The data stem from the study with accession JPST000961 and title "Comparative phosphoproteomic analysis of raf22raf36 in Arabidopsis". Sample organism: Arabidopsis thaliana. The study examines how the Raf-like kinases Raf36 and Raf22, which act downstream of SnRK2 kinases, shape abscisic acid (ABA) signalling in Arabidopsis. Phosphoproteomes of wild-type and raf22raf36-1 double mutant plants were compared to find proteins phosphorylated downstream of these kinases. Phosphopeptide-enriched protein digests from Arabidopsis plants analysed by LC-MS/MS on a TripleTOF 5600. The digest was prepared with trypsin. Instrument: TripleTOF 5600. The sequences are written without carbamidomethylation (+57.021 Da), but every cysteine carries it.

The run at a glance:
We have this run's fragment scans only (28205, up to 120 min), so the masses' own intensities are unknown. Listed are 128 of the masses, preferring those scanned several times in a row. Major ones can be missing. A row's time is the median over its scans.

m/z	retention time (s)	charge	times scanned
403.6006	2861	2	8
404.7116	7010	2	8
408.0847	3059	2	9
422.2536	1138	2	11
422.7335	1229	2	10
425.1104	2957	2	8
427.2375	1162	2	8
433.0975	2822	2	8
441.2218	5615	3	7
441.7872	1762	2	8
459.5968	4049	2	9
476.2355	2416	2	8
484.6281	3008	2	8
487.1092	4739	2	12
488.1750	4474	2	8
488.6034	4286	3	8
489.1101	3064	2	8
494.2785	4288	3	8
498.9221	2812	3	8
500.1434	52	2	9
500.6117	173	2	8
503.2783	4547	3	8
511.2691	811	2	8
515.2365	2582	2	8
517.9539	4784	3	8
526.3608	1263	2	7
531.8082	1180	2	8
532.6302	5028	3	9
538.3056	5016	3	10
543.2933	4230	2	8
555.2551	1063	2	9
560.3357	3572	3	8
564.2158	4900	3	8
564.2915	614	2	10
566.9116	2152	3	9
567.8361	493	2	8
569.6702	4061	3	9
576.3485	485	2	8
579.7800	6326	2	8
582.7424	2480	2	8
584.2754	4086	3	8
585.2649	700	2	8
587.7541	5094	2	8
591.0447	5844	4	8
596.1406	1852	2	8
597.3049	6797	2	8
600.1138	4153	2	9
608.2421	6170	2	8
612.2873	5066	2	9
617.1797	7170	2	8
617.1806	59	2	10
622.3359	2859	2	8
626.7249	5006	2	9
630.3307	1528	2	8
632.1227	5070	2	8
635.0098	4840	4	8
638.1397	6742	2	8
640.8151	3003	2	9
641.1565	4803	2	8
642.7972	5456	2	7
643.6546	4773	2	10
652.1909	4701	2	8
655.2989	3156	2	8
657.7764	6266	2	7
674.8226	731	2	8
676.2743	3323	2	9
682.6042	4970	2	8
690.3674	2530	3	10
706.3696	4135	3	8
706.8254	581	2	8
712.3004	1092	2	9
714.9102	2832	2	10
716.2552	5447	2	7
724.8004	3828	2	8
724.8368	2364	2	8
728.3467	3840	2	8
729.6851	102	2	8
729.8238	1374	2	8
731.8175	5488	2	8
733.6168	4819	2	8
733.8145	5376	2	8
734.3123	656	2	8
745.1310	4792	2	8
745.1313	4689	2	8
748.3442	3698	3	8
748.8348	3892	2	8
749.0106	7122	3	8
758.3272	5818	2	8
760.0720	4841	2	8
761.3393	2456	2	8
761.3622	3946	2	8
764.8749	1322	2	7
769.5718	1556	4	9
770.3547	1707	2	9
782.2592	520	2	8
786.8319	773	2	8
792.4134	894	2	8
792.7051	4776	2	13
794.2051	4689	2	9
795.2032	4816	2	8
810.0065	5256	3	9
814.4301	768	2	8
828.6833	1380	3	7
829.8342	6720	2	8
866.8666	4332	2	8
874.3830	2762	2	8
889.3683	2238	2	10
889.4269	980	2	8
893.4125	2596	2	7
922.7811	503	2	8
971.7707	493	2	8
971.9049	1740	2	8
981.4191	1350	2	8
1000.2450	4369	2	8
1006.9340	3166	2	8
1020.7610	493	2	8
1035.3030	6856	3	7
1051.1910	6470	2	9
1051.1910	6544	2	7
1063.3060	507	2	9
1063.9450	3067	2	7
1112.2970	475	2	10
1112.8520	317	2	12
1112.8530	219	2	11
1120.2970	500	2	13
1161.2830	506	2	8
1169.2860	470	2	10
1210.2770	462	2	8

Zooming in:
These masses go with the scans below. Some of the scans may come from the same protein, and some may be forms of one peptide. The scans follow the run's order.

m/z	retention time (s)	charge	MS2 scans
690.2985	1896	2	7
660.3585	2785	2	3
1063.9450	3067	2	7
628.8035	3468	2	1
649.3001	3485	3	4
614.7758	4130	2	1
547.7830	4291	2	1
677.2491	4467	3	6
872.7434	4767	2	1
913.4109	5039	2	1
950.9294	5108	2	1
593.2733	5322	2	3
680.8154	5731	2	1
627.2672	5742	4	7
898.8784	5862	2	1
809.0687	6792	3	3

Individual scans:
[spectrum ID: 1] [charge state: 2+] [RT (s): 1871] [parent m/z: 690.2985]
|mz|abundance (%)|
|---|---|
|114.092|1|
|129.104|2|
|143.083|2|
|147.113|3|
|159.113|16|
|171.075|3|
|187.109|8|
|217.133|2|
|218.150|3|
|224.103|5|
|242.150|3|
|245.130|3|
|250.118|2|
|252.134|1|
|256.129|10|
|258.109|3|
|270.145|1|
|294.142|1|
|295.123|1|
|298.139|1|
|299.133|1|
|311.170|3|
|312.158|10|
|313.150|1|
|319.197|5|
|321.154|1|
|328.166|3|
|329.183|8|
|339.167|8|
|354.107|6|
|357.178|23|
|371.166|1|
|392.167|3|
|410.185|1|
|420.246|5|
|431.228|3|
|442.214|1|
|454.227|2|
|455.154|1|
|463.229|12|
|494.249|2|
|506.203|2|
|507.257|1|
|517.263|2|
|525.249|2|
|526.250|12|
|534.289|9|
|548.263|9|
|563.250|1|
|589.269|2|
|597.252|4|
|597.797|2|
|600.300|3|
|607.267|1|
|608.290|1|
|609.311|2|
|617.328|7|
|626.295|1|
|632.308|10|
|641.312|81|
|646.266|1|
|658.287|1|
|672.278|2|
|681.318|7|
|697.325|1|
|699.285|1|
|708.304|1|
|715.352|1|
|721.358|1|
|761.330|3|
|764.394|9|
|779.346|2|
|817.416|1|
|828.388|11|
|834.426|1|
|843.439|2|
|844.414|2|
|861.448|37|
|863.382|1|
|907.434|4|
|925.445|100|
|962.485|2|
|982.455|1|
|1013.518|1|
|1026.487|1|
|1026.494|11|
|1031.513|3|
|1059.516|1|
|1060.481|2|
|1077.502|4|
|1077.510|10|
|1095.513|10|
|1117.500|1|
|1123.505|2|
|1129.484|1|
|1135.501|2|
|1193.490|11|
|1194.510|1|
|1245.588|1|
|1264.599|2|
ID: SVS[Phospho]TPFM[Oxidation]NTTAK, 0.99
From: Nitrate reductase [NADH] 2 (NIA2, P11035)
Fragment assignments: 147.113 [y1] | 218.150 [y2] | 319.197 [y3] | 420.246 [y4] | 534.289 [y5] | 681.318 [y6] | 828.388 [y7] | 925.445 [y8] | 463.229 [y8^2] | 1026.494 [y9] | 1193.490 [y10] | 597.252 [y10^2] | 187.109 [b2] | 354.107 [b3] | 455.154 [b4] | 129.104 [y1-18] | 517.263 [y5-17] | 617.328 [y6-64] | 764.394 [y7-64] | 861.448 [y8-64] | 907.434 [y8-18] | 431.228 [y8-64^2] | 1095.513 [y10-98] | 548.263 [y10-98^2] | 597.797 [y11-98^2] | 256.129 [b3-98] | 357.178 [b4-98] | 454.227 [b5-98] | 1135.501 [b11-98] | 159.113 [a2] | 641.312 [parent-98^2] | 217.133 [int PF-28] | 245.130 [int PF] | 392.167 [int PFM[Oxidation]] | 708.304 [int PFM[Oxidation]NTT]

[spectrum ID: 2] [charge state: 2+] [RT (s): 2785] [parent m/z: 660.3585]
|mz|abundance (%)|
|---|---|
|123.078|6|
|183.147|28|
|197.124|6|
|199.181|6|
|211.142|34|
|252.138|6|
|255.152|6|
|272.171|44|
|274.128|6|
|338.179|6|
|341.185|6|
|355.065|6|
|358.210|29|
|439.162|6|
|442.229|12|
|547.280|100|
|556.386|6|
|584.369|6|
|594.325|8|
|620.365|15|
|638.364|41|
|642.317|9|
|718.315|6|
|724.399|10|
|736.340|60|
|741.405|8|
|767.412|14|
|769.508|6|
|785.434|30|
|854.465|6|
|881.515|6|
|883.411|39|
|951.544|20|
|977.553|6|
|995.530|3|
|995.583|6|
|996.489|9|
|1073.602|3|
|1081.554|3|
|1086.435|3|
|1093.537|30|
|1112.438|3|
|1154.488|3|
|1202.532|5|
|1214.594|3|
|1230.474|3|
ID: LLPLFPVTS[Phospho]PR, 0.98
From: VQ motif-containing protein 4 (VQ4, Q5M750) (or a close relative)
Fragment assignments: 272.171 [y2] | 439.162 [y3] | 736.340 [y6] | 883.411 [y7] | 996.489 [y8] | 1093.537 [y9] | 547.280 [y9^2] | 638.364 [y6-98] | 718.315 [y6-18] | 785.434 [y7-98] | 995.583 [y9-98] | 199.181 [a2] | 183.147 [int LP-28] | 211.142 [int LP] | 358.210 [int PLF]

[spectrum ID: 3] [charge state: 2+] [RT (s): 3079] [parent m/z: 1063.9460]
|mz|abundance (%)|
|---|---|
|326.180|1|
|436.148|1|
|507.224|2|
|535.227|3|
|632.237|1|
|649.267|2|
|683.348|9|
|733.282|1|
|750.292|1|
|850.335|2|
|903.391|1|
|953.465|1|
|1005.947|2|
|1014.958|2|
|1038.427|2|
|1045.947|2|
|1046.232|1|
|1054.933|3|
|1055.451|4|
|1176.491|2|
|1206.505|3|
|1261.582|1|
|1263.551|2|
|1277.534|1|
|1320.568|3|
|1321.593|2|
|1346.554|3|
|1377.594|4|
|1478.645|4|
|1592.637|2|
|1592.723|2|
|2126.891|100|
ID: SSM[Oxidation]NVNTGGGPASTS[Phospho]PPYGIH, 0.98
From: Protein indeterminate-domain 5, chloroplastic (IDD5, Q9ZUL3)
Fragment assignments: 326.180 [y3] | 683.348 [y6] | 850.335 [y7] | 1038.427 [y9] | 1206.505 [y11] | 1263.551 [y12] | 1320.568 [y13] | 1377.594 [y14] | 1478.645 [y15] | 903.391 [y18^2] | 436.148 [b4] | 535.227 [b5] | 649.267 [b6] | 1176.491 [b13] | 1277.534 [b14] | 632.237 [b6-17] | 733.282 [b7-17] | 1346.554 [b15-98] | 507.224 [a5] | 1014.958 [parent-98^2] | 1054.933 [parent-18^2] | 1055.451 [parent-17^2] | 2126.891 [parent]

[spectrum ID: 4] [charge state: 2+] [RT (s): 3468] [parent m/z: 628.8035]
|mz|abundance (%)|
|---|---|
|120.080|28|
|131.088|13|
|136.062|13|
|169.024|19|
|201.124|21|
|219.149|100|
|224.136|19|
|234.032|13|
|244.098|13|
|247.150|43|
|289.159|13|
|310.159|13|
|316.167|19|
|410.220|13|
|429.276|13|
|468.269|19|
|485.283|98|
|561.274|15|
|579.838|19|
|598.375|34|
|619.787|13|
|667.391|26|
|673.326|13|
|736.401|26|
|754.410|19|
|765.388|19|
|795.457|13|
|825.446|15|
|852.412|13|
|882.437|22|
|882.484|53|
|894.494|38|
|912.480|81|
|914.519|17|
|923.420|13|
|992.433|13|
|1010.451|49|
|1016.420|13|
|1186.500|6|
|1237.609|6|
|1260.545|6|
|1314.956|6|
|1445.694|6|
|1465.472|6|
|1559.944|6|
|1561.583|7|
ID: FVSASS[Phospho]LPVNR, 0.90; else FVSAS[Phospho]SLPVNR, 0.05
The peaks do not settle the modification site.
From: Regulator of Vps4 activity in the MVB pathway protein (ISTL3, F4JNS8)
Fragment assignments, assuming the first: 289.159 [y2] | 485.283 [y4] | 598.375 [y5] | 852.412 [y7] | 923.420 [y8] | 1010.451 [y9] | 667.391 [y6-98] | 754.410 [y7-98] | 825.446 [y8-98] | 912.480 [y9-98] | 992.433 [y9-18] | 316.167 [b3-18] | 561.274 [b6-98] | 219.149 [a2] | 619.787 [parent-18^2] | 120.080 [immonium F]

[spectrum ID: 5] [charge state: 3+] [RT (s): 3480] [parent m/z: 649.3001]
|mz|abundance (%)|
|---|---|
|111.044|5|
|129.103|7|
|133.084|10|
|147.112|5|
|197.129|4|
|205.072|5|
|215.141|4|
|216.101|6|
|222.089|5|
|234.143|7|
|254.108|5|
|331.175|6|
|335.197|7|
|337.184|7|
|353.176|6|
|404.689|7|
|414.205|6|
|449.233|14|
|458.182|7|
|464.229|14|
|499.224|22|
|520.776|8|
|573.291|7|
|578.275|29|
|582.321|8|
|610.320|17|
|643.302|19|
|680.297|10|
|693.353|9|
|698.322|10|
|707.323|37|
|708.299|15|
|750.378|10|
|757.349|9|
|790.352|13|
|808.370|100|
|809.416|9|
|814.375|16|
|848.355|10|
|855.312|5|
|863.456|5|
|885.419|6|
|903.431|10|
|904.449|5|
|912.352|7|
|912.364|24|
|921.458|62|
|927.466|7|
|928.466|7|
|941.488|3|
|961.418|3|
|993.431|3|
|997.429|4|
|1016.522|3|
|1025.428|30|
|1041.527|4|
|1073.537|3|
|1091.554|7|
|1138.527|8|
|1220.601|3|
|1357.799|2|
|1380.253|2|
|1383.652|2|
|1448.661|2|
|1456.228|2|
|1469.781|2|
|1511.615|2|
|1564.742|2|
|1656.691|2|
ID: TKDS[Phospho]PVM[Oxidation]GLLTEENTSK, 0.85; else T[Phospho]KDSPVM[Oxidation]GLLTEENTSK, 0.15
The peaks do not settle the modification site.
From: hypothetical protein (AT9943_LOCUS15017, A0A7G2EVP2)
Fragment assignments, assuming the first: 147.112 [y1] | 234.143 [y2] | 335.197 [y3] | 449.233 [y4] | 578.275 [y5] | 707.323 [y6] | 808.370 [y7] | 404.689 [y7^2] | 921.458 [y8] | 1091.554 [y10] | 708.299 [b6] | 912.352 [b8] | 1025.428 [b9] | 1138.527 [b10] | 129.103 [y1-18] | 790.352 [y7-18] | 903.431 [y8-18] | 1016.522 [y9-18] | 1073.537 [y10-18] | 1220.601 [y11-18] | 414.205 [b4-98] | 610.320 [b6-98] | 757.349 [b7-98] | 814.375 [b8-98] | 927.466 [b9-98] | 464.229 [b9-98^2] | 520.776 [b10-98^2] | 848.355 [b15-17^2] | 680.297 [a6] | 643.302 [parent-18^3] | 197.129 [int PV] | 215.141 [int LT] | 928.466 [b9-98+i]

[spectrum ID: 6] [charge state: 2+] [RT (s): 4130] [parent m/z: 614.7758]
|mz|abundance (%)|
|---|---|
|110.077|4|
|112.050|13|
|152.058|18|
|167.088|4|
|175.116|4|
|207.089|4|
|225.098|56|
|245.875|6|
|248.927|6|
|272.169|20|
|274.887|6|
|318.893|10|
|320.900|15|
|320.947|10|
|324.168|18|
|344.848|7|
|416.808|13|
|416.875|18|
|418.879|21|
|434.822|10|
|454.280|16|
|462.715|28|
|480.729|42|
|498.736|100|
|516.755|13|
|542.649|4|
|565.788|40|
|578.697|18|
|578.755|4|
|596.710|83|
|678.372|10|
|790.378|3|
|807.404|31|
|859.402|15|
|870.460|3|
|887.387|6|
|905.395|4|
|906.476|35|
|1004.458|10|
ID: SHVESHIS[Phospho]PR, 0.98
From: Jasmonate-induced oxygenase 2 (JOX2, Q9FFF6) (or a close relative)
Fragment assignments: 175.116 [y1] | 272.169 [y2] | 905.395 [y7] | 1004.458 [y8] | 225.098 [b2] | 324.168 [b3] | 790.378 [b7] | 454.280 [y4-98] | 678.372 [y6-98] | 807.404 [y7-98] | 887.387 [y7-18] | 906.476 [y8-98] | 207.089 [b2-18] | 859.402 [b8-98] | 565.788 [parent-98^2]

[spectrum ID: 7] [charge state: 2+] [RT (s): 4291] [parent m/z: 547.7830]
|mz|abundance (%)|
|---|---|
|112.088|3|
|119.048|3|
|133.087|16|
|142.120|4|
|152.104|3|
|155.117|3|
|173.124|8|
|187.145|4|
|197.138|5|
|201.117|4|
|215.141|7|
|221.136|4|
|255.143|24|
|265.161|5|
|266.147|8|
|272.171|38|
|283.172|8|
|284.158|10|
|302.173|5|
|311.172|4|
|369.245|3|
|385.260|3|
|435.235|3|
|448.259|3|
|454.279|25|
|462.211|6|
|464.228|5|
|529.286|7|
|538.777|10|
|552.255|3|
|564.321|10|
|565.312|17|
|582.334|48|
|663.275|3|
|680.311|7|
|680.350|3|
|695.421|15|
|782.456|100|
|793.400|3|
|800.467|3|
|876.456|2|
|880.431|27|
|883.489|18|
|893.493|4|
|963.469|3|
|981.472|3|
ID: LTSLQS[Phospho]LPR, 0.99
From: Exocyst complex component SEC5A (SEC5A, Q8S3U9)
Fragment assignments: 272.171 [y2] | 385.260 [y3] | 552.255 [y4] | 680.311 [y5] | 793.400 [y6] | 880.431 [y7] | 981.472 [y8] | 215.141 [b2] | 302.173 [b3] | 255.143 [y2-17] | 454.279 [y4-98] | 582.334 [y5-98] | 663.275 [y5-17] | 695.421 [y6-98] | 782.456 [y7-98] | 883.489 [y8-98] | 963.469 [y8-18] | 284.158 [b3-18] | 187.145 [a2] | 538.777 [parent-18^2] | 112.088 [immonium R-17]

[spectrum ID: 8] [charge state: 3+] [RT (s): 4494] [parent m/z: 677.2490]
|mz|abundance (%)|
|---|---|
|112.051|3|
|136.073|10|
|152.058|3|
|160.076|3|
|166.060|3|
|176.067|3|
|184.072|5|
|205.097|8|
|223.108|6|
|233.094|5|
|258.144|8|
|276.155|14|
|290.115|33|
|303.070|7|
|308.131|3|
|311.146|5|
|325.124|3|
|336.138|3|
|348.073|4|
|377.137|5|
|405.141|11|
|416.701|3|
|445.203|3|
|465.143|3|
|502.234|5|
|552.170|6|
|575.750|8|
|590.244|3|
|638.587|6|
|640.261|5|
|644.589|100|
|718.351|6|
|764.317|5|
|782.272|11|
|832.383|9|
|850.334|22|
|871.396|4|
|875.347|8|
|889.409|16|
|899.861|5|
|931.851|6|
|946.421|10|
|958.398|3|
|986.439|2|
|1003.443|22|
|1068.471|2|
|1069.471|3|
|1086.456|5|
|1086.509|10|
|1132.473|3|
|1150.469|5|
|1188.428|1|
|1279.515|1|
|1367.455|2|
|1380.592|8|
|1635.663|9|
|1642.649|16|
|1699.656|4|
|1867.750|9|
ID: S[Phospho]YGDM[Oxidation]TEM[Oxidation]GGGGGGGGRDEK, 0.99
From: Putative clathrin assembly protein At2g25430 (At2g25430, Q8LF20)
Fragment assignments: 276.155 [y2] | 718.351 [y7] | 832.383 [y9] | 416.701 [y9^2] | 889.409 [y10] | 445.203 [y10^2] | 946.421 [y11] | 1003.443 [y12] | 502.234 [y12^2] | 1150.469 [y13] | 575.750 [y13^2] | 1279.515 [y14] | 640.261 [y14^2] | 1380.592 [y15] | 764.317 [y16^2] | 1642.649 [y17] | 1699.656 [y18] | 850.334 [y18^2] | 931.851 [y19^2] | 258.144 [y2-18] | 871.396 [y10-18] | 986.439 [y12-17] | 1132.473 [y13-18] | 1635.663 [y18-64] | 899.861 [y19-64^2] | 233.094 [b2-98] | 290.115 [b3-98] | 405.141 [b4-98] | 552.170 [b5-98] | 782.272 [b7-98] | 303.070 [a2] | 644.589 [parent-98^3] | 136.073 [immonium Y]

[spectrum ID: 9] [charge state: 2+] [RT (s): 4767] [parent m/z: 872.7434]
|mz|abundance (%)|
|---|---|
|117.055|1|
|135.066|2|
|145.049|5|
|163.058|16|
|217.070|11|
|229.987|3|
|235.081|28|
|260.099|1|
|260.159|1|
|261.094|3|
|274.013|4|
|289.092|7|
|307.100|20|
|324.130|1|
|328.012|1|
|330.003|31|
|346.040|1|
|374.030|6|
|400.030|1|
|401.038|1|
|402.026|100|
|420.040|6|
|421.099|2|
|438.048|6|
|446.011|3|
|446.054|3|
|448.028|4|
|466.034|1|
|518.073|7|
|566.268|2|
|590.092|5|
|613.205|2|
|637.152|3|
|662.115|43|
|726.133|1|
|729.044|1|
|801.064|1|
ID: unassigned

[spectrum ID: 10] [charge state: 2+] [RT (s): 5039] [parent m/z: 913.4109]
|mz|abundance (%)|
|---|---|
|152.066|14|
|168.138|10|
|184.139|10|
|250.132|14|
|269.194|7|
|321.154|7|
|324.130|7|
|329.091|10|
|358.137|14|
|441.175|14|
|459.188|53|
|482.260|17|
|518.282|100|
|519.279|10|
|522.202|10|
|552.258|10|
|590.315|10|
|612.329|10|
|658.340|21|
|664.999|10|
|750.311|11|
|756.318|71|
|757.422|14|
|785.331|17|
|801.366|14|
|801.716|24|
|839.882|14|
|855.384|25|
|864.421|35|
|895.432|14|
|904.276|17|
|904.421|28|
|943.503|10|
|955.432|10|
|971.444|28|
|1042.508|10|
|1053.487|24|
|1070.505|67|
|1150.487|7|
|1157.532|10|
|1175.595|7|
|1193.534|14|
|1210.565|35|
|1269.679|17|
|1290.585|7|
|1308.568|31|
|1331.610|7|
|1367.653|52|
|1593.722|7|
ID: DNQTPTQSVVS[Phospho]APTSTL, 0.80
From: 26S proteasome non-ATPase regulatory subunit 3 homolog B (RPN3B, Q9LQR8), if the peptide is right
Fragment assignments: 518.282 [y5] | 756.318 [y7] | 855.384 [y8] | 1367.653 [y13] | 358.137 [b3] | 459.188 [b4] | 785.331 [b7] | 971.444 [b9] | 1070.505 [b10] | 1308.568 [b12] | 658.340 [y7-98] | 757.422 [y8-98] | 943.503 [y10-98] | 1269.679 [y13-98] | 441.175 [b4-18] | 1053.487 [b10-17] | 1210.565 [b12-98] | 864.421 [parent-98^2] | 904.421 [parent-18^2]

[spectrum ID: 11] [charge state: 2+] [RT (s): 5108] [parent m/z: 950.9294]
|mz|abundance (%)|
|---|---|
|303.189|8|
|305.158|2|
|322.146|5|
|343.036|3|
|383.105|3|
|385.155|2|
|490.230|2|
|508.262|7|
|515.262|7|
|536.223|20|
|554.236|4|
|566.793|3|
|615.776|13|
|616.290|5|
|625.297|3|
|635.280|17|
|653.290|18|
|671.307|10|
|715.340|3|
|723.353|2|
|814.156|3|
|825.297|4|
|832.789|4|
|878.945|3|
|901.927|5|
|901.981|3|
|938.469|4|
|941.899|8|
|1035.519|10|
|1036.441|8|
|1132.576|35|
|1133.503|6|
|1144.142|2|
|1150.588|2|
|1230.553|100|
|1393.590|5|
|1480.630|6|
ID: SSFVSYPPPGSIS[Phospho]PDQR, 0.75; else SSFVSYPPPGS[Phospho]ISPDQR, 0.15
The peaks do not settle the modification site.
From: Protein PAT1 homolog (PAT1, Q0WPK4)
Fragment assignments, assuming the first: 515.262 [y4] | 1036.441 [y9] | 1133.503 [y10] | 1230.553 [y11] | 615.776 [y11^2] | 1393.590 [y12] | 1480.630 [y13] | 322.146 [b3] | 671.307 [b6] | 938.469 [y9-98] | 1035.519 [y10-98] | 1132.576 [y11-98] | 566.793 [y11-98^2] | 490.230 [b5-18] | 653.290 [b6-18] | 901.927 [parent-98^2]

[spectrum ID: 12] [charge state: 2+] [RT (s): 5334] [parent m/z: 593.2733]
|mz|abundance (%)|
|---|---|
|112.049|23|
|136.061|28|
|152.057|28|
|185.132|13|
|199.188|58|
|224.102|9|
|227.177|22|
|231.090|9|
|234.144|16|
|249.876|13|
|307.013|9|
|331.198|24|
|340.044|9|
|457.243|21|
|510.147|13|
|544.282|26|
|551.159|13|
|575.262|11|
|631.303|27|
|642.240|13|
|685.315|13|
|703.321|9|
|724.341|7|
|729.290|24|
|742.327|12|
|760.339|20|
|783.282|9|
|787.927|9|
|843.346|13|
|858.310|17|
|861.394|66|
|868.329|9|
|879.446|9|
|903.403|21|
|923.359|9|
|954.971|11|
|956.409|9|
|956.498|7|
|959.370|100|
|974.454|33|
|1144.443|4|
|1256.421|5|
ID: LITESSGS[Phospho]PSK, 0.95
From: Exocyst complex component SEC5A (SEC5A, Q8S3U9)
Fragment assignments: 234.144 [y2] | 331.198 [y3] | 642.240 [y6] | 729.290 [y7] | 858.310 [y8] | 959.370 [y9] | 227.177 [b2] | 457.243 [y5-98] | 631.303 [y7-98] | 760.339 [y8-98] | 861.394 [y9-98] | 544.282 [parent-98^2]

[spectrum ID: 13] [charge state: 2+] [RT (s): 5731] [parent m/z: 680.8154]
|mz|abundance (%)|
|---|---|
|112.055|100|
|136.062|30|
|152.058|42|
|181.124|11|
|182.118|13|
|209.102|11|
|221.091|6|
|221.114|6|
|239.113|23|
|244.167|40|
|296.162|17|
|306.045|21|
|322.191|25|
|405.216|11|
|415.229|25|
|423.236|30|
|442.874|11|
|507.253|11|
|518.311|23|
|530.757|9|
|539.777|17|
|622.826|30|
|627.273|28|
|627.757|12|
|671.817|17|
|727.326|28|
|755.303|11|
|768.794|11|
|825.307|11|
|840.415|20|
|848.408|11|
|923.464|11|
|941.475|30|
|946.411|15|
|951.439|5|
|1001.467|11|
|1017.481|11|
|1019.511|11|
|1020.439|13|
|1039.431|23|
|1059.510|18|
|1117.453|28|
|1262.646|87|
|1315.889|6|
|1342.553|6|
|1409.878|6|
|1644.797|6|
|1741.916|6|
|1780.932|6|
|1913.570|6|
ID: LAHTLS[Phospho]QDGNPK, 0.99
From: Peroxisome biogenesis protein 5 (PEX5, Q9FMA3)
Fragment assignments: 244.167 [y2] | 415.229 [y4] | 825.307 [y7] | 1039.431 [y9] | 322.191 [b3] | 423.236 [b4] | 946.411 [b8] | 1117.453 [b10] | 727.326 [y7-98] | 840.415 [y8-98] | 941.475 [y9-98] | 539.777 [y10-98^2] | 518.311 [b5-18] | 671.817 [parent-18^2]

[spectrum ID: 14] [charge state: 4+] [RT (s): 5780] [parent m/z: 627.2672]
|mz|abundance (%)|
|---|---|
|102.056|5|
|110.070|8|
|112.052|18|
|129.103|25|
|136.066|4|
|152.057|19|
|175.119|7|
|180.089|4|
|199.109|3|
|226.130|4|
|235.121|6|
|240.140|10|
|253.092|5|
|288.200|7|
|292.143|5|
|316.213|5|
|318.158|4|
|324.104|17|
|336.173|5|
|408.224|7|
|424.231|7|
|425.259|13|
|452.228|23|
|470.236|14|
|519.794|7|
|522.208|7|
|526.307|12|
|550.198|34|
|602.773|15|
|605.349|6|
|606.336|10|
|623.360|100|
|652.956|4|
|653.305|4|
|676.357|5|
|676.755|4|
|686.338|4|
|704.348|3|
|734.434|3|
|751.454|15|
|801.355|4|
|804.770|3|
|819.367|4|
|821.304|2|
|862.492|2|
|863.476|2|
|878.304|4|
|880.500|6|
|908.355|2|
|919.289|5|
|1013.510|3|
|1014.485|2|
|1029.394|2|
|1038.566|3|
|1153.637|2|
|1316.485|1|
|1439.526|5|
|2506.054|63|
ID: RS[Phospho]PEPHDSS[Phospho]EADSAEKPTHIR, 0.50; else RS[Phospho]PEPHDS[Phospho]SEADSAEKPTHIR, 0.45
The peaks do not settle the modification site.
From: Protein BTR1 (BTR1, Q9LZ82)
Fragment assignments, assuming the first: 175.119 [y1] | 288.200 [y2] | 425.259 [y3] | 526.307 [y4] | 623.360 [y5] | 751.454 [y6] | 880.500 [y7] | 1038.566 [y9] | 519.794 [y9^2] | 652.956 [y17^3] | 324.104 [b2] | 550.198 [b4] | 878.304 [b15^2] | 605.349 [y5-18] | 606.336 [y5-17] | 734.434 [y6-17] | 862.492 [y7-18] | 863.476 [y7-17] | 226.130 [b2-98] | 452.228 [b4-98] | 686.338 [b6-98] | 801.355 [b7-98] | 804.770 [b14-18^2] | 522.208 [a4] | 602.773 [parent-98^4] | 199.109 [int PT] | 253.092 [int HD] | 110.070 [immonium H]

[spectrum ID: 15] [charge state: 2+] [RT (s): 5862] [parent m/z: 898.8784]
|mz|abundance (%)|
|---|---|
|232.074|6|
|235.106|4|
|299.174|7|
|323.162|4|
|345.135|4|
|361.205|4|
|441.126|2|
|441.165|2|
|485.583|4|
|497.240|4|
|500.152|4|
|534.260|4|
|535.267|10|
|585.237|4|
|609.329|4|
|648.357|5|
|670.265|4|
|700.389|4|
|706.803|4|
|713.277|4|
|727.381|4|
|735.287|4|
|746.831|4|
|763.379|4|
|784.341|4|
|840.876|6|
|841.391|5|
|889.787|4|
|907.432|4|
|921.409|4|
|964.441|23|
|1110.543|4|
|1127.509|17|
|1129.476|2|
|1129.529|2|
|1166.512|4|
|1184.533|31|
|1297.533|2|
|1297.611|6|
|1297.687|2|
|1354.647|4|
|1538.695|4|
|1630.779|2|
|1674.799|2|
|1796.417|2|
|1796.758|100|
ID: TS[Phospho]SSGIGYGGSDISSWR, 0.30; else TSS[Phospho]SGIGYGGSDISSWR, 0.25; else T[Phospho]SSSGIGYGGSDISSWR, 0.20; else TSSS[Phospho]GIGYGGSDISSWR, 0.20
The peaks do not settle the modification site.
From: U-box domain-containing protein 51 (PUB51, Q9FKG5)
Fragment assignments, assuming the first: 361.205 [y2] | 535.267 [y4] | 648.357 [y5] | 763.379 [y6] | 907.432 [y8] | 964.441 [y9] | 1127.509 [y10] | 1184.533 [y11] | 1297.611 [y12] | 1354.647 [y13] | 500.152 [b5] | 1166.512 [y11-18] | 345.135 [b4-98] | 1796.758 [parent]

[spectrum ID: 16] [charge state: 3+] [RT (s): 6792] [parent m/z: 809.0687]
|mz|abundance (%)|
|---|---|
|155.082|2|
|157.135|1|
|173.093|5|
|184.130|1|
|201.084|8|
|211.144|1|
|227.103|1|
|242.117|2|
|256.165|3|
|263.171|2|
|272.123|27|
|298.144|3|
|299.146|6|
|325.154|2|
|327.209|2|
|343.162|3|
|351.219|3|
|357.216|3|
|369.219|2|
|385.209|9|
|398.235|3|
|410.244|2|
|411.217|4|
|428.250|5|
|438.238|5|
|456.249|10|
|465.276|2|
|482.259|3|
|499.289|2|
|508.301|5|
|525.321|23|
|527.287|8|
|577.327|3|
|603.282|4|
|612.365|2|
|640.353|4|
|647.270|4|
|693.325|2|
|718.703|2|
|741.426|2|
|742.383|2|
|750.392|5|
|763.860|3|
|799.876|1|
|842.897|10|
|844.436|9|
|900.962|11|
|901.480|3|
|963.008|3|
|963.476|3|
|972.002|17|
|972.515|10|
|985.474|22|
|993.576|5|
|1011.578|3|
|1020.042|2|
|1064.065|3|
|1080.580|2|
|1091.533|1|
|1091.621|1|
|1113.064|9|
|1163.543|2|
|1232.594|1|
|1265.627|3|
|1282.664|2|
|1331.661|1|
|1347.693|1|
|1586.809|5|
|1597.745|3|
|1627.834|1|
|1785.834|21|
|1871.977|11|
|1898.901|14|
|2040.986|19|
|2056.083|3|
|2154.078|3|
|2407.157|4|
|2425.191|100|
ID: AEALAALTSAFNSS[Phospho]PSSKSPPRR, 0.45; else AEALAALTSAFNSSPSS[Phospho]KSPPRR, 0.20; else AEALAALTSAFNSSPS[Phospho]SKSPPRR, 0.15; else AEALAALTSAFNSSPSSKS[Phospho]PPRR, 0.15
The peaks do not settle the modification site.
From: Villin-3 (VLN3, O81645)
Fragment assignments, assuming the first: 525.321 [y4] | 263.171 [y4^2] | 612.365 [y5] | 1011.578 [y9] | 763.860 [y13^2] | 1597.745 [y14] | 842.897 [y15^2] | 1785.834 [y16] | 1898.901 [y17] | 985.474 [y18^2] | 2040.986 [y19] | 2154.078 [y20] | 1113.064 [y21^2] | 201.084 [b2] | 272.123 [b3] | 385.209 [b4] | 456.249 [b5] | 527.287 [b6] | 741.426 [b8] | 508.301 [y4-17] | 993.576 [y9-18] | 1080.580 [y10-98] | 750.392 [y14-98^2] | 1586.809 [y15-98] | 844.436 [y16-98^2] | 900.962 [y17-98^2] | 1871.977 [y18-98] | 972.002 [y19-98^2] | 2056.083 [y20-98] | 1064.065 [y21-98^2] | 438.238 [b5-18] | 173.093 [a2] | 357.216 [a4] | 428.250 [a5] | 499.289 [a6] | 2425.191 [parent] | 256.165 [int ALA] | 410.244 [int KSPP]

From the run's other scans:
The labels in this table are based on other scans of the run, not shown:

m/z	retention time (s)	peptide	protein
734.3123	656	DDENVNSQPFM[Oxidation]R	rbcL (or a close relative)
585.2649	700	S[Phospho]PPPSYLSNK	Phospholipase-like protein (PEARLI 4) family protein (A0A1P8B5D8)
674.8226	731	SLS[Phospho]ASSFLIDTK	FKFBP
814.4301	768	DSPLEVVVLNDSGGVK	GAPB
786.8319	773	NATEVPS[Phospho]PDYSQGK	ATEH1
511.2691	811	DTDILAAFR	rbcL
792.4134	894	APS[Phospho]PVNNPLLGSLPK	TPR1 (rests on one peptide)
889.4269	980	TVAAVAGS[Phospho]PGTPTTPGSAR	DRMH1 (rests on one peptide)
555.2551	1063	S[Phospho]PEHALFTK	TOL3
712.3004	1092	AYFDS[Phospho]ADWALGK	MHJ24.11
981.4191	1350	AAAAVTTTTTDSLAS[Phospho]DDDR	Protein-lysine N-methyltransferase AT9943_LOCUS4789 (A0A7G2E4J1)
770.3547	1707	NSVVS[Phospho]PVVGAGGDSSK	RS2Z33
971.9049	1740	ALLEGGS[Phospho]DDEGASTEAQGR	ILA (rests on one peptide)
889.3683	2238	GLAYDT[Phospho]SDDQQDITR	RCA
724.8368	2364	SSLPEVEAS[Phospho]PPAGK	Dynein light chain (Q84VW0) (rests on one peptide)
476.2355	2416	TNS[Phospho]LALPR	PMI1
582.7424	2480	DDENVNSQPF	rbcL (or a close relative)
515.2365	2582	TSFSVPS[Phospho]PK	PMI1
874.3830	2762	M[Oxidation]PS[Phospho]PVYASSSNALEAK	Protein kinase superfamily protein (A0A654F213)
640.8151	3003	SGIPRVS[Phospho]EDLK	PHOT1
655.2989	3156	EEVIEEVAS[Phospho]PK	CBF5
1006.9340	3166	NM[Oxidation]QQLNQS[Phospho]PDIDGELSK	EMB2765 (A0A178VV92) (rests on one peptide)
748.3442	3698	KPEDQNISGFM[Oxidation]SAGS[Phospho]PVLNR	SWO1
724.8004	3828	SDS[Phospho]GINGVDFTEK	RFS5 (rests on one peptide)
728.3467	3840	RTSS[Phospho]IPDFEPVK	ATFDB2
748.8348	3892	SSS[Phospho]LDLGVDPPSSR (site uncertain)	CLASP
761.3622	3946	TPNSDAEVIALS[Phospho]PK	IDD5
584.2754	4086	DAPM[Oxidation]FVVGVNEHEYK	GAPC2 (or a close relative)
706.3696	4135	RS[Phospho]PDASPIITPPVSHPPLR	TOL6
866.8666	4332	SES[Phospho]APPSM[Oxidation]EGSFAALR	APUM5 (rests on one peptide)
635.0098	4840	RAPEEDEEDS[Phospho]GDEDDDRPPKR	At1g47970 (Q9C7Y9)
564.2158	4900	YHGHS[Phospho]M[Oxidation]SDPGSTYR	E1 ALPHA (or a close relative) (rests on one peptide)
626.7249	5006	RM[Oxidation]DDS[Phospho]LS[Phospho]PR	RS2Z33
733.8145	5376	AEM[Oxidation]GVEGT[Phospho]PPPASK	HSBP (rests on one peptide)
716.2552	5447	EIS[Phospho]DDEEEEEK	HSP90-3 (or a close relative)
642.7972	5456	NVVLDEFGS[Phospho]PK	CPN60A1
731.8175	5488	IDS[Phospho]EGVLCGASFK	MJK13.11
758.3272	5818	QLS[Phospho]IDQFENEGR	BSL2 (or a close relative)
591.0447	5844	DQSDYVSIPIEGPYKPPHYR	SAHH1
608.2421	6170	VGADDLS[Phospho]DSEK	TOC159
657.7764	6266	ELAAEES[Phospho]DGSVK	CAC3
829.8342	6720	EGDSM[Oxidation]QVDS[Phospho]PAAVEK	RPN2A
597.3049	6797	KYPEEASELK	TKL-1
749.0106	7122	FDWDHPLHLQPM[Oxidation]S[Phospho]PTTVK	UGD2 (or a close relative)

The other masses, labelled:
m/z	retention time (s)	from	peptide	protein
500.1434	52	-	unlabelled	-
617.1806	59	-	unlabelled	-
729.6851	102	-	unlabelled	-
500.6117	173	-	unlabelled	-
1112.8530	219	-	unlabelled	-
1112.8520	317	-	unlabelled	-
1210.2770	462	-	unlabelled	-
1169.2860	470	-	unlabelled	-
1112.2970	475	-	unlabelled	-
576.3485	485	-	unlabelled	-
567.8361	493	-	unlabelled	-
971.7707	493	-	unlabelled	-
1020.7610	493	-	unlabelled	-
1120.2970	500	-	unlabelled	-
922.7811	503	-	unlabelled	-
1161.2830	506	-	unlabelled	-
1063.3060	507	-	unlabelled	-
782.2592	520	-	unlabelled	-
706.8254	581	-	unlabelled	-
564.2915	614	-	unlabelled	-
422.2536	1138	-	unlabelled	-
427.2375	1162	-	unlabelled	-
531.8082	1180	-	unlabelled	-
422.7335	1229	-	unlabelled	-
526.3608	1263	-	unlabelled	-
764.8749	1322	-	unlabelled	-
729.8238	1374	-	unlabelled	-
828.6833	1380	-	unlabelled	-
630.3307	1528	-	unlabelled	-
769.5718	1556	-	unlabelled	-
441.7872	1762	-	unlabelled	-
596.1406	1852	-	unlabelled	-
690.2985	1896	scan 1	SVS[Phospho]TPFM[Oxidation]NTTAK	NIA2
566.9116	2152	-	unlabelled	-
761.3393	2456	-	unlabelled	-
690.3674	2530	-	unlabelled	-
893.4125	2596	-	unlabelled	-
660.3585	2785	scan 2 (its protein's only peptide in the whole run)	LLPLFPVTS[Phospho]PR	VQ4 (or a close relative) (rests on one peptide)
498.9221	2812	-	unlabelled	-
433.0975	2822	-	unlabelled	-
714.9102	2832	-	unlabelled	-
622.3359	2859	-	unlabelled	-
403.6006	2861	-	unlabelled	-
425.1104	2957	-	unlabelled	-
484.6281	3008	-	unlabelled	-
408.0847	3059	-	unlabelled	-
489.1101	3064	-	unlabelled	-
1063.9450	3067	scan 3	SSM[Oxidation]NVNTGGGPASTS[Phospho]PPYGIH	IDD5
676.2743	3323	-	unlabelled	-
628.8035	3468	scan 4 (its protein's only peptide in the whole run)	FVSASS[Phospho]LPVNR (site uncertain)	ISTL3 (rests on one peptide)
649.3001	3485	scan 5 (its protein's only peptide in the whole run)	TKDS[Phospho]PVM[Oxidation]GLLTEENTSK (site uncertain)	hypothetical protein (A0A7G2EVP2) (rests on one peptide)
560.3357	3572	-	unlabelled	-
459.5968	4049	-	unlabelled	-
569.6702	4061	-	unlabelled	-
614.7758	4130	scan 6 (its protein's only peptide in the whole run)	SHVESHIS[Phospho]PR	JOX2 (or a close relative) (rests on one peptide)
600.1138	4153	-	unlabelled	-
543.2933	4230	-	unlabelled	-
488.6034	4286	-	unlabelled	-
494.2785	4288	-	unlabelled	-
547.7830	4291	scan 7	LTSLQS[Phospho]LPR	SEC5A
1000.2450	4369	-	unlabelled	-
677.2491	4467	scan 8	S[Phospho]YGDM[Oxidation]TEM[Oxidation]GGGGGGGGRDEK	At2g25430
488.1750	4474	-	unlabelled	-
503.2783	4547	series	probably a PEG-type polymer or detergent, in a series 44.026 Da apart in neutral mass	-
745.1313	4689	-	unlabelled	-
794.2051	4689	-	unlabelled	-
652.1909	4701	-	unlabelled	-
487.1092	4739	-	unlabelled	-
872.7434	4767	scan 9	unlabelled	-
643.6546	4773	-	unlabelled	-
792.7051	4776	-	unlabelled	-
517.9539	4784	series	probably a PEG-type polymer or detergent, in a series 44.026 Da apart in neutral mass	-
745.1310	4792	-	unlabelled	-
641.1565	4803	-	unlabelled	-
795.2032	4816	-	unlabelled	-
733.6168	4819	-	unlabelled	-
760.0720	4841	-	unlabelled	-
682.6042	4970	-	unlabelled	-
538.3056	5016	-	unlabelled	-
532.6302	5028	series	probably a PEG-type polymer or detergent, in a series 44.026 Da apart in neutral mass	-
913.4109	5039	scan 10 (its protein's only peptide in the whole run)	DNQTPTQSVVS[Phospho]APTSTL (uncertain)	RPN3B, if the peptide is right (rests on one peptide)
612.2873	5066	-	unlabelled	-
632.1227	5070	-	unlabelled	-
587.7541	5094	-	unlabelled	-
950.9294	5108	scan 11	SSFVSYPPPGSIS[Phospho]PDQR (site uncertain)	PAT1
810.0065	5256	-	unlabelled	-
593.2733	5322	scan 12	LITESSGS[Phospho]PSK	SEC5A
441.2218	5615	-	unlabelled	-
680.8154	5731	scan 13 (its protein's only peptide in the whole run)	LAHTLS[Phospho]QDGNPK	PEX5 (rests on one peptide)
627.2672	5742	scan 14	RS[Phospho]PEPHDSS[Phospho]EADSAEKPTHIR (site uncertain)	BTR1
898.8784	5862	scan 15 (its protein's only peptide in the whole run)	TS[Phospho]SSGIGYGGSDISSWR (site uncertain)	PUB51 (rests on one peptide)
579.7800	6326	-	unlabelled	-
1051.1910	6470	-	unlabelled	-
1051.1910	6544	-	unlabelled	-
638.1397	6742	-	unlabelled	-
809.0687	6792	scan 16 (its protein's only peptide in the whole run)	AEALAALTSAFNSS[Phospho]PSSKSPPRR (site uncertain)	VLN3 (rests on one peptide)
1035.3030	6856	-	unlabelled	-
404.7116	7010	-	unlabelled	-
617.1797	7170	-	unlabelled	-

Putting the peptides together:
- Scans 7 and 12: 2 peptides of Exocyst complex component SEC5A (SEC5A, Q8S3U9). These scans cover residues 175-183 and 203-213 of its 1090 residues.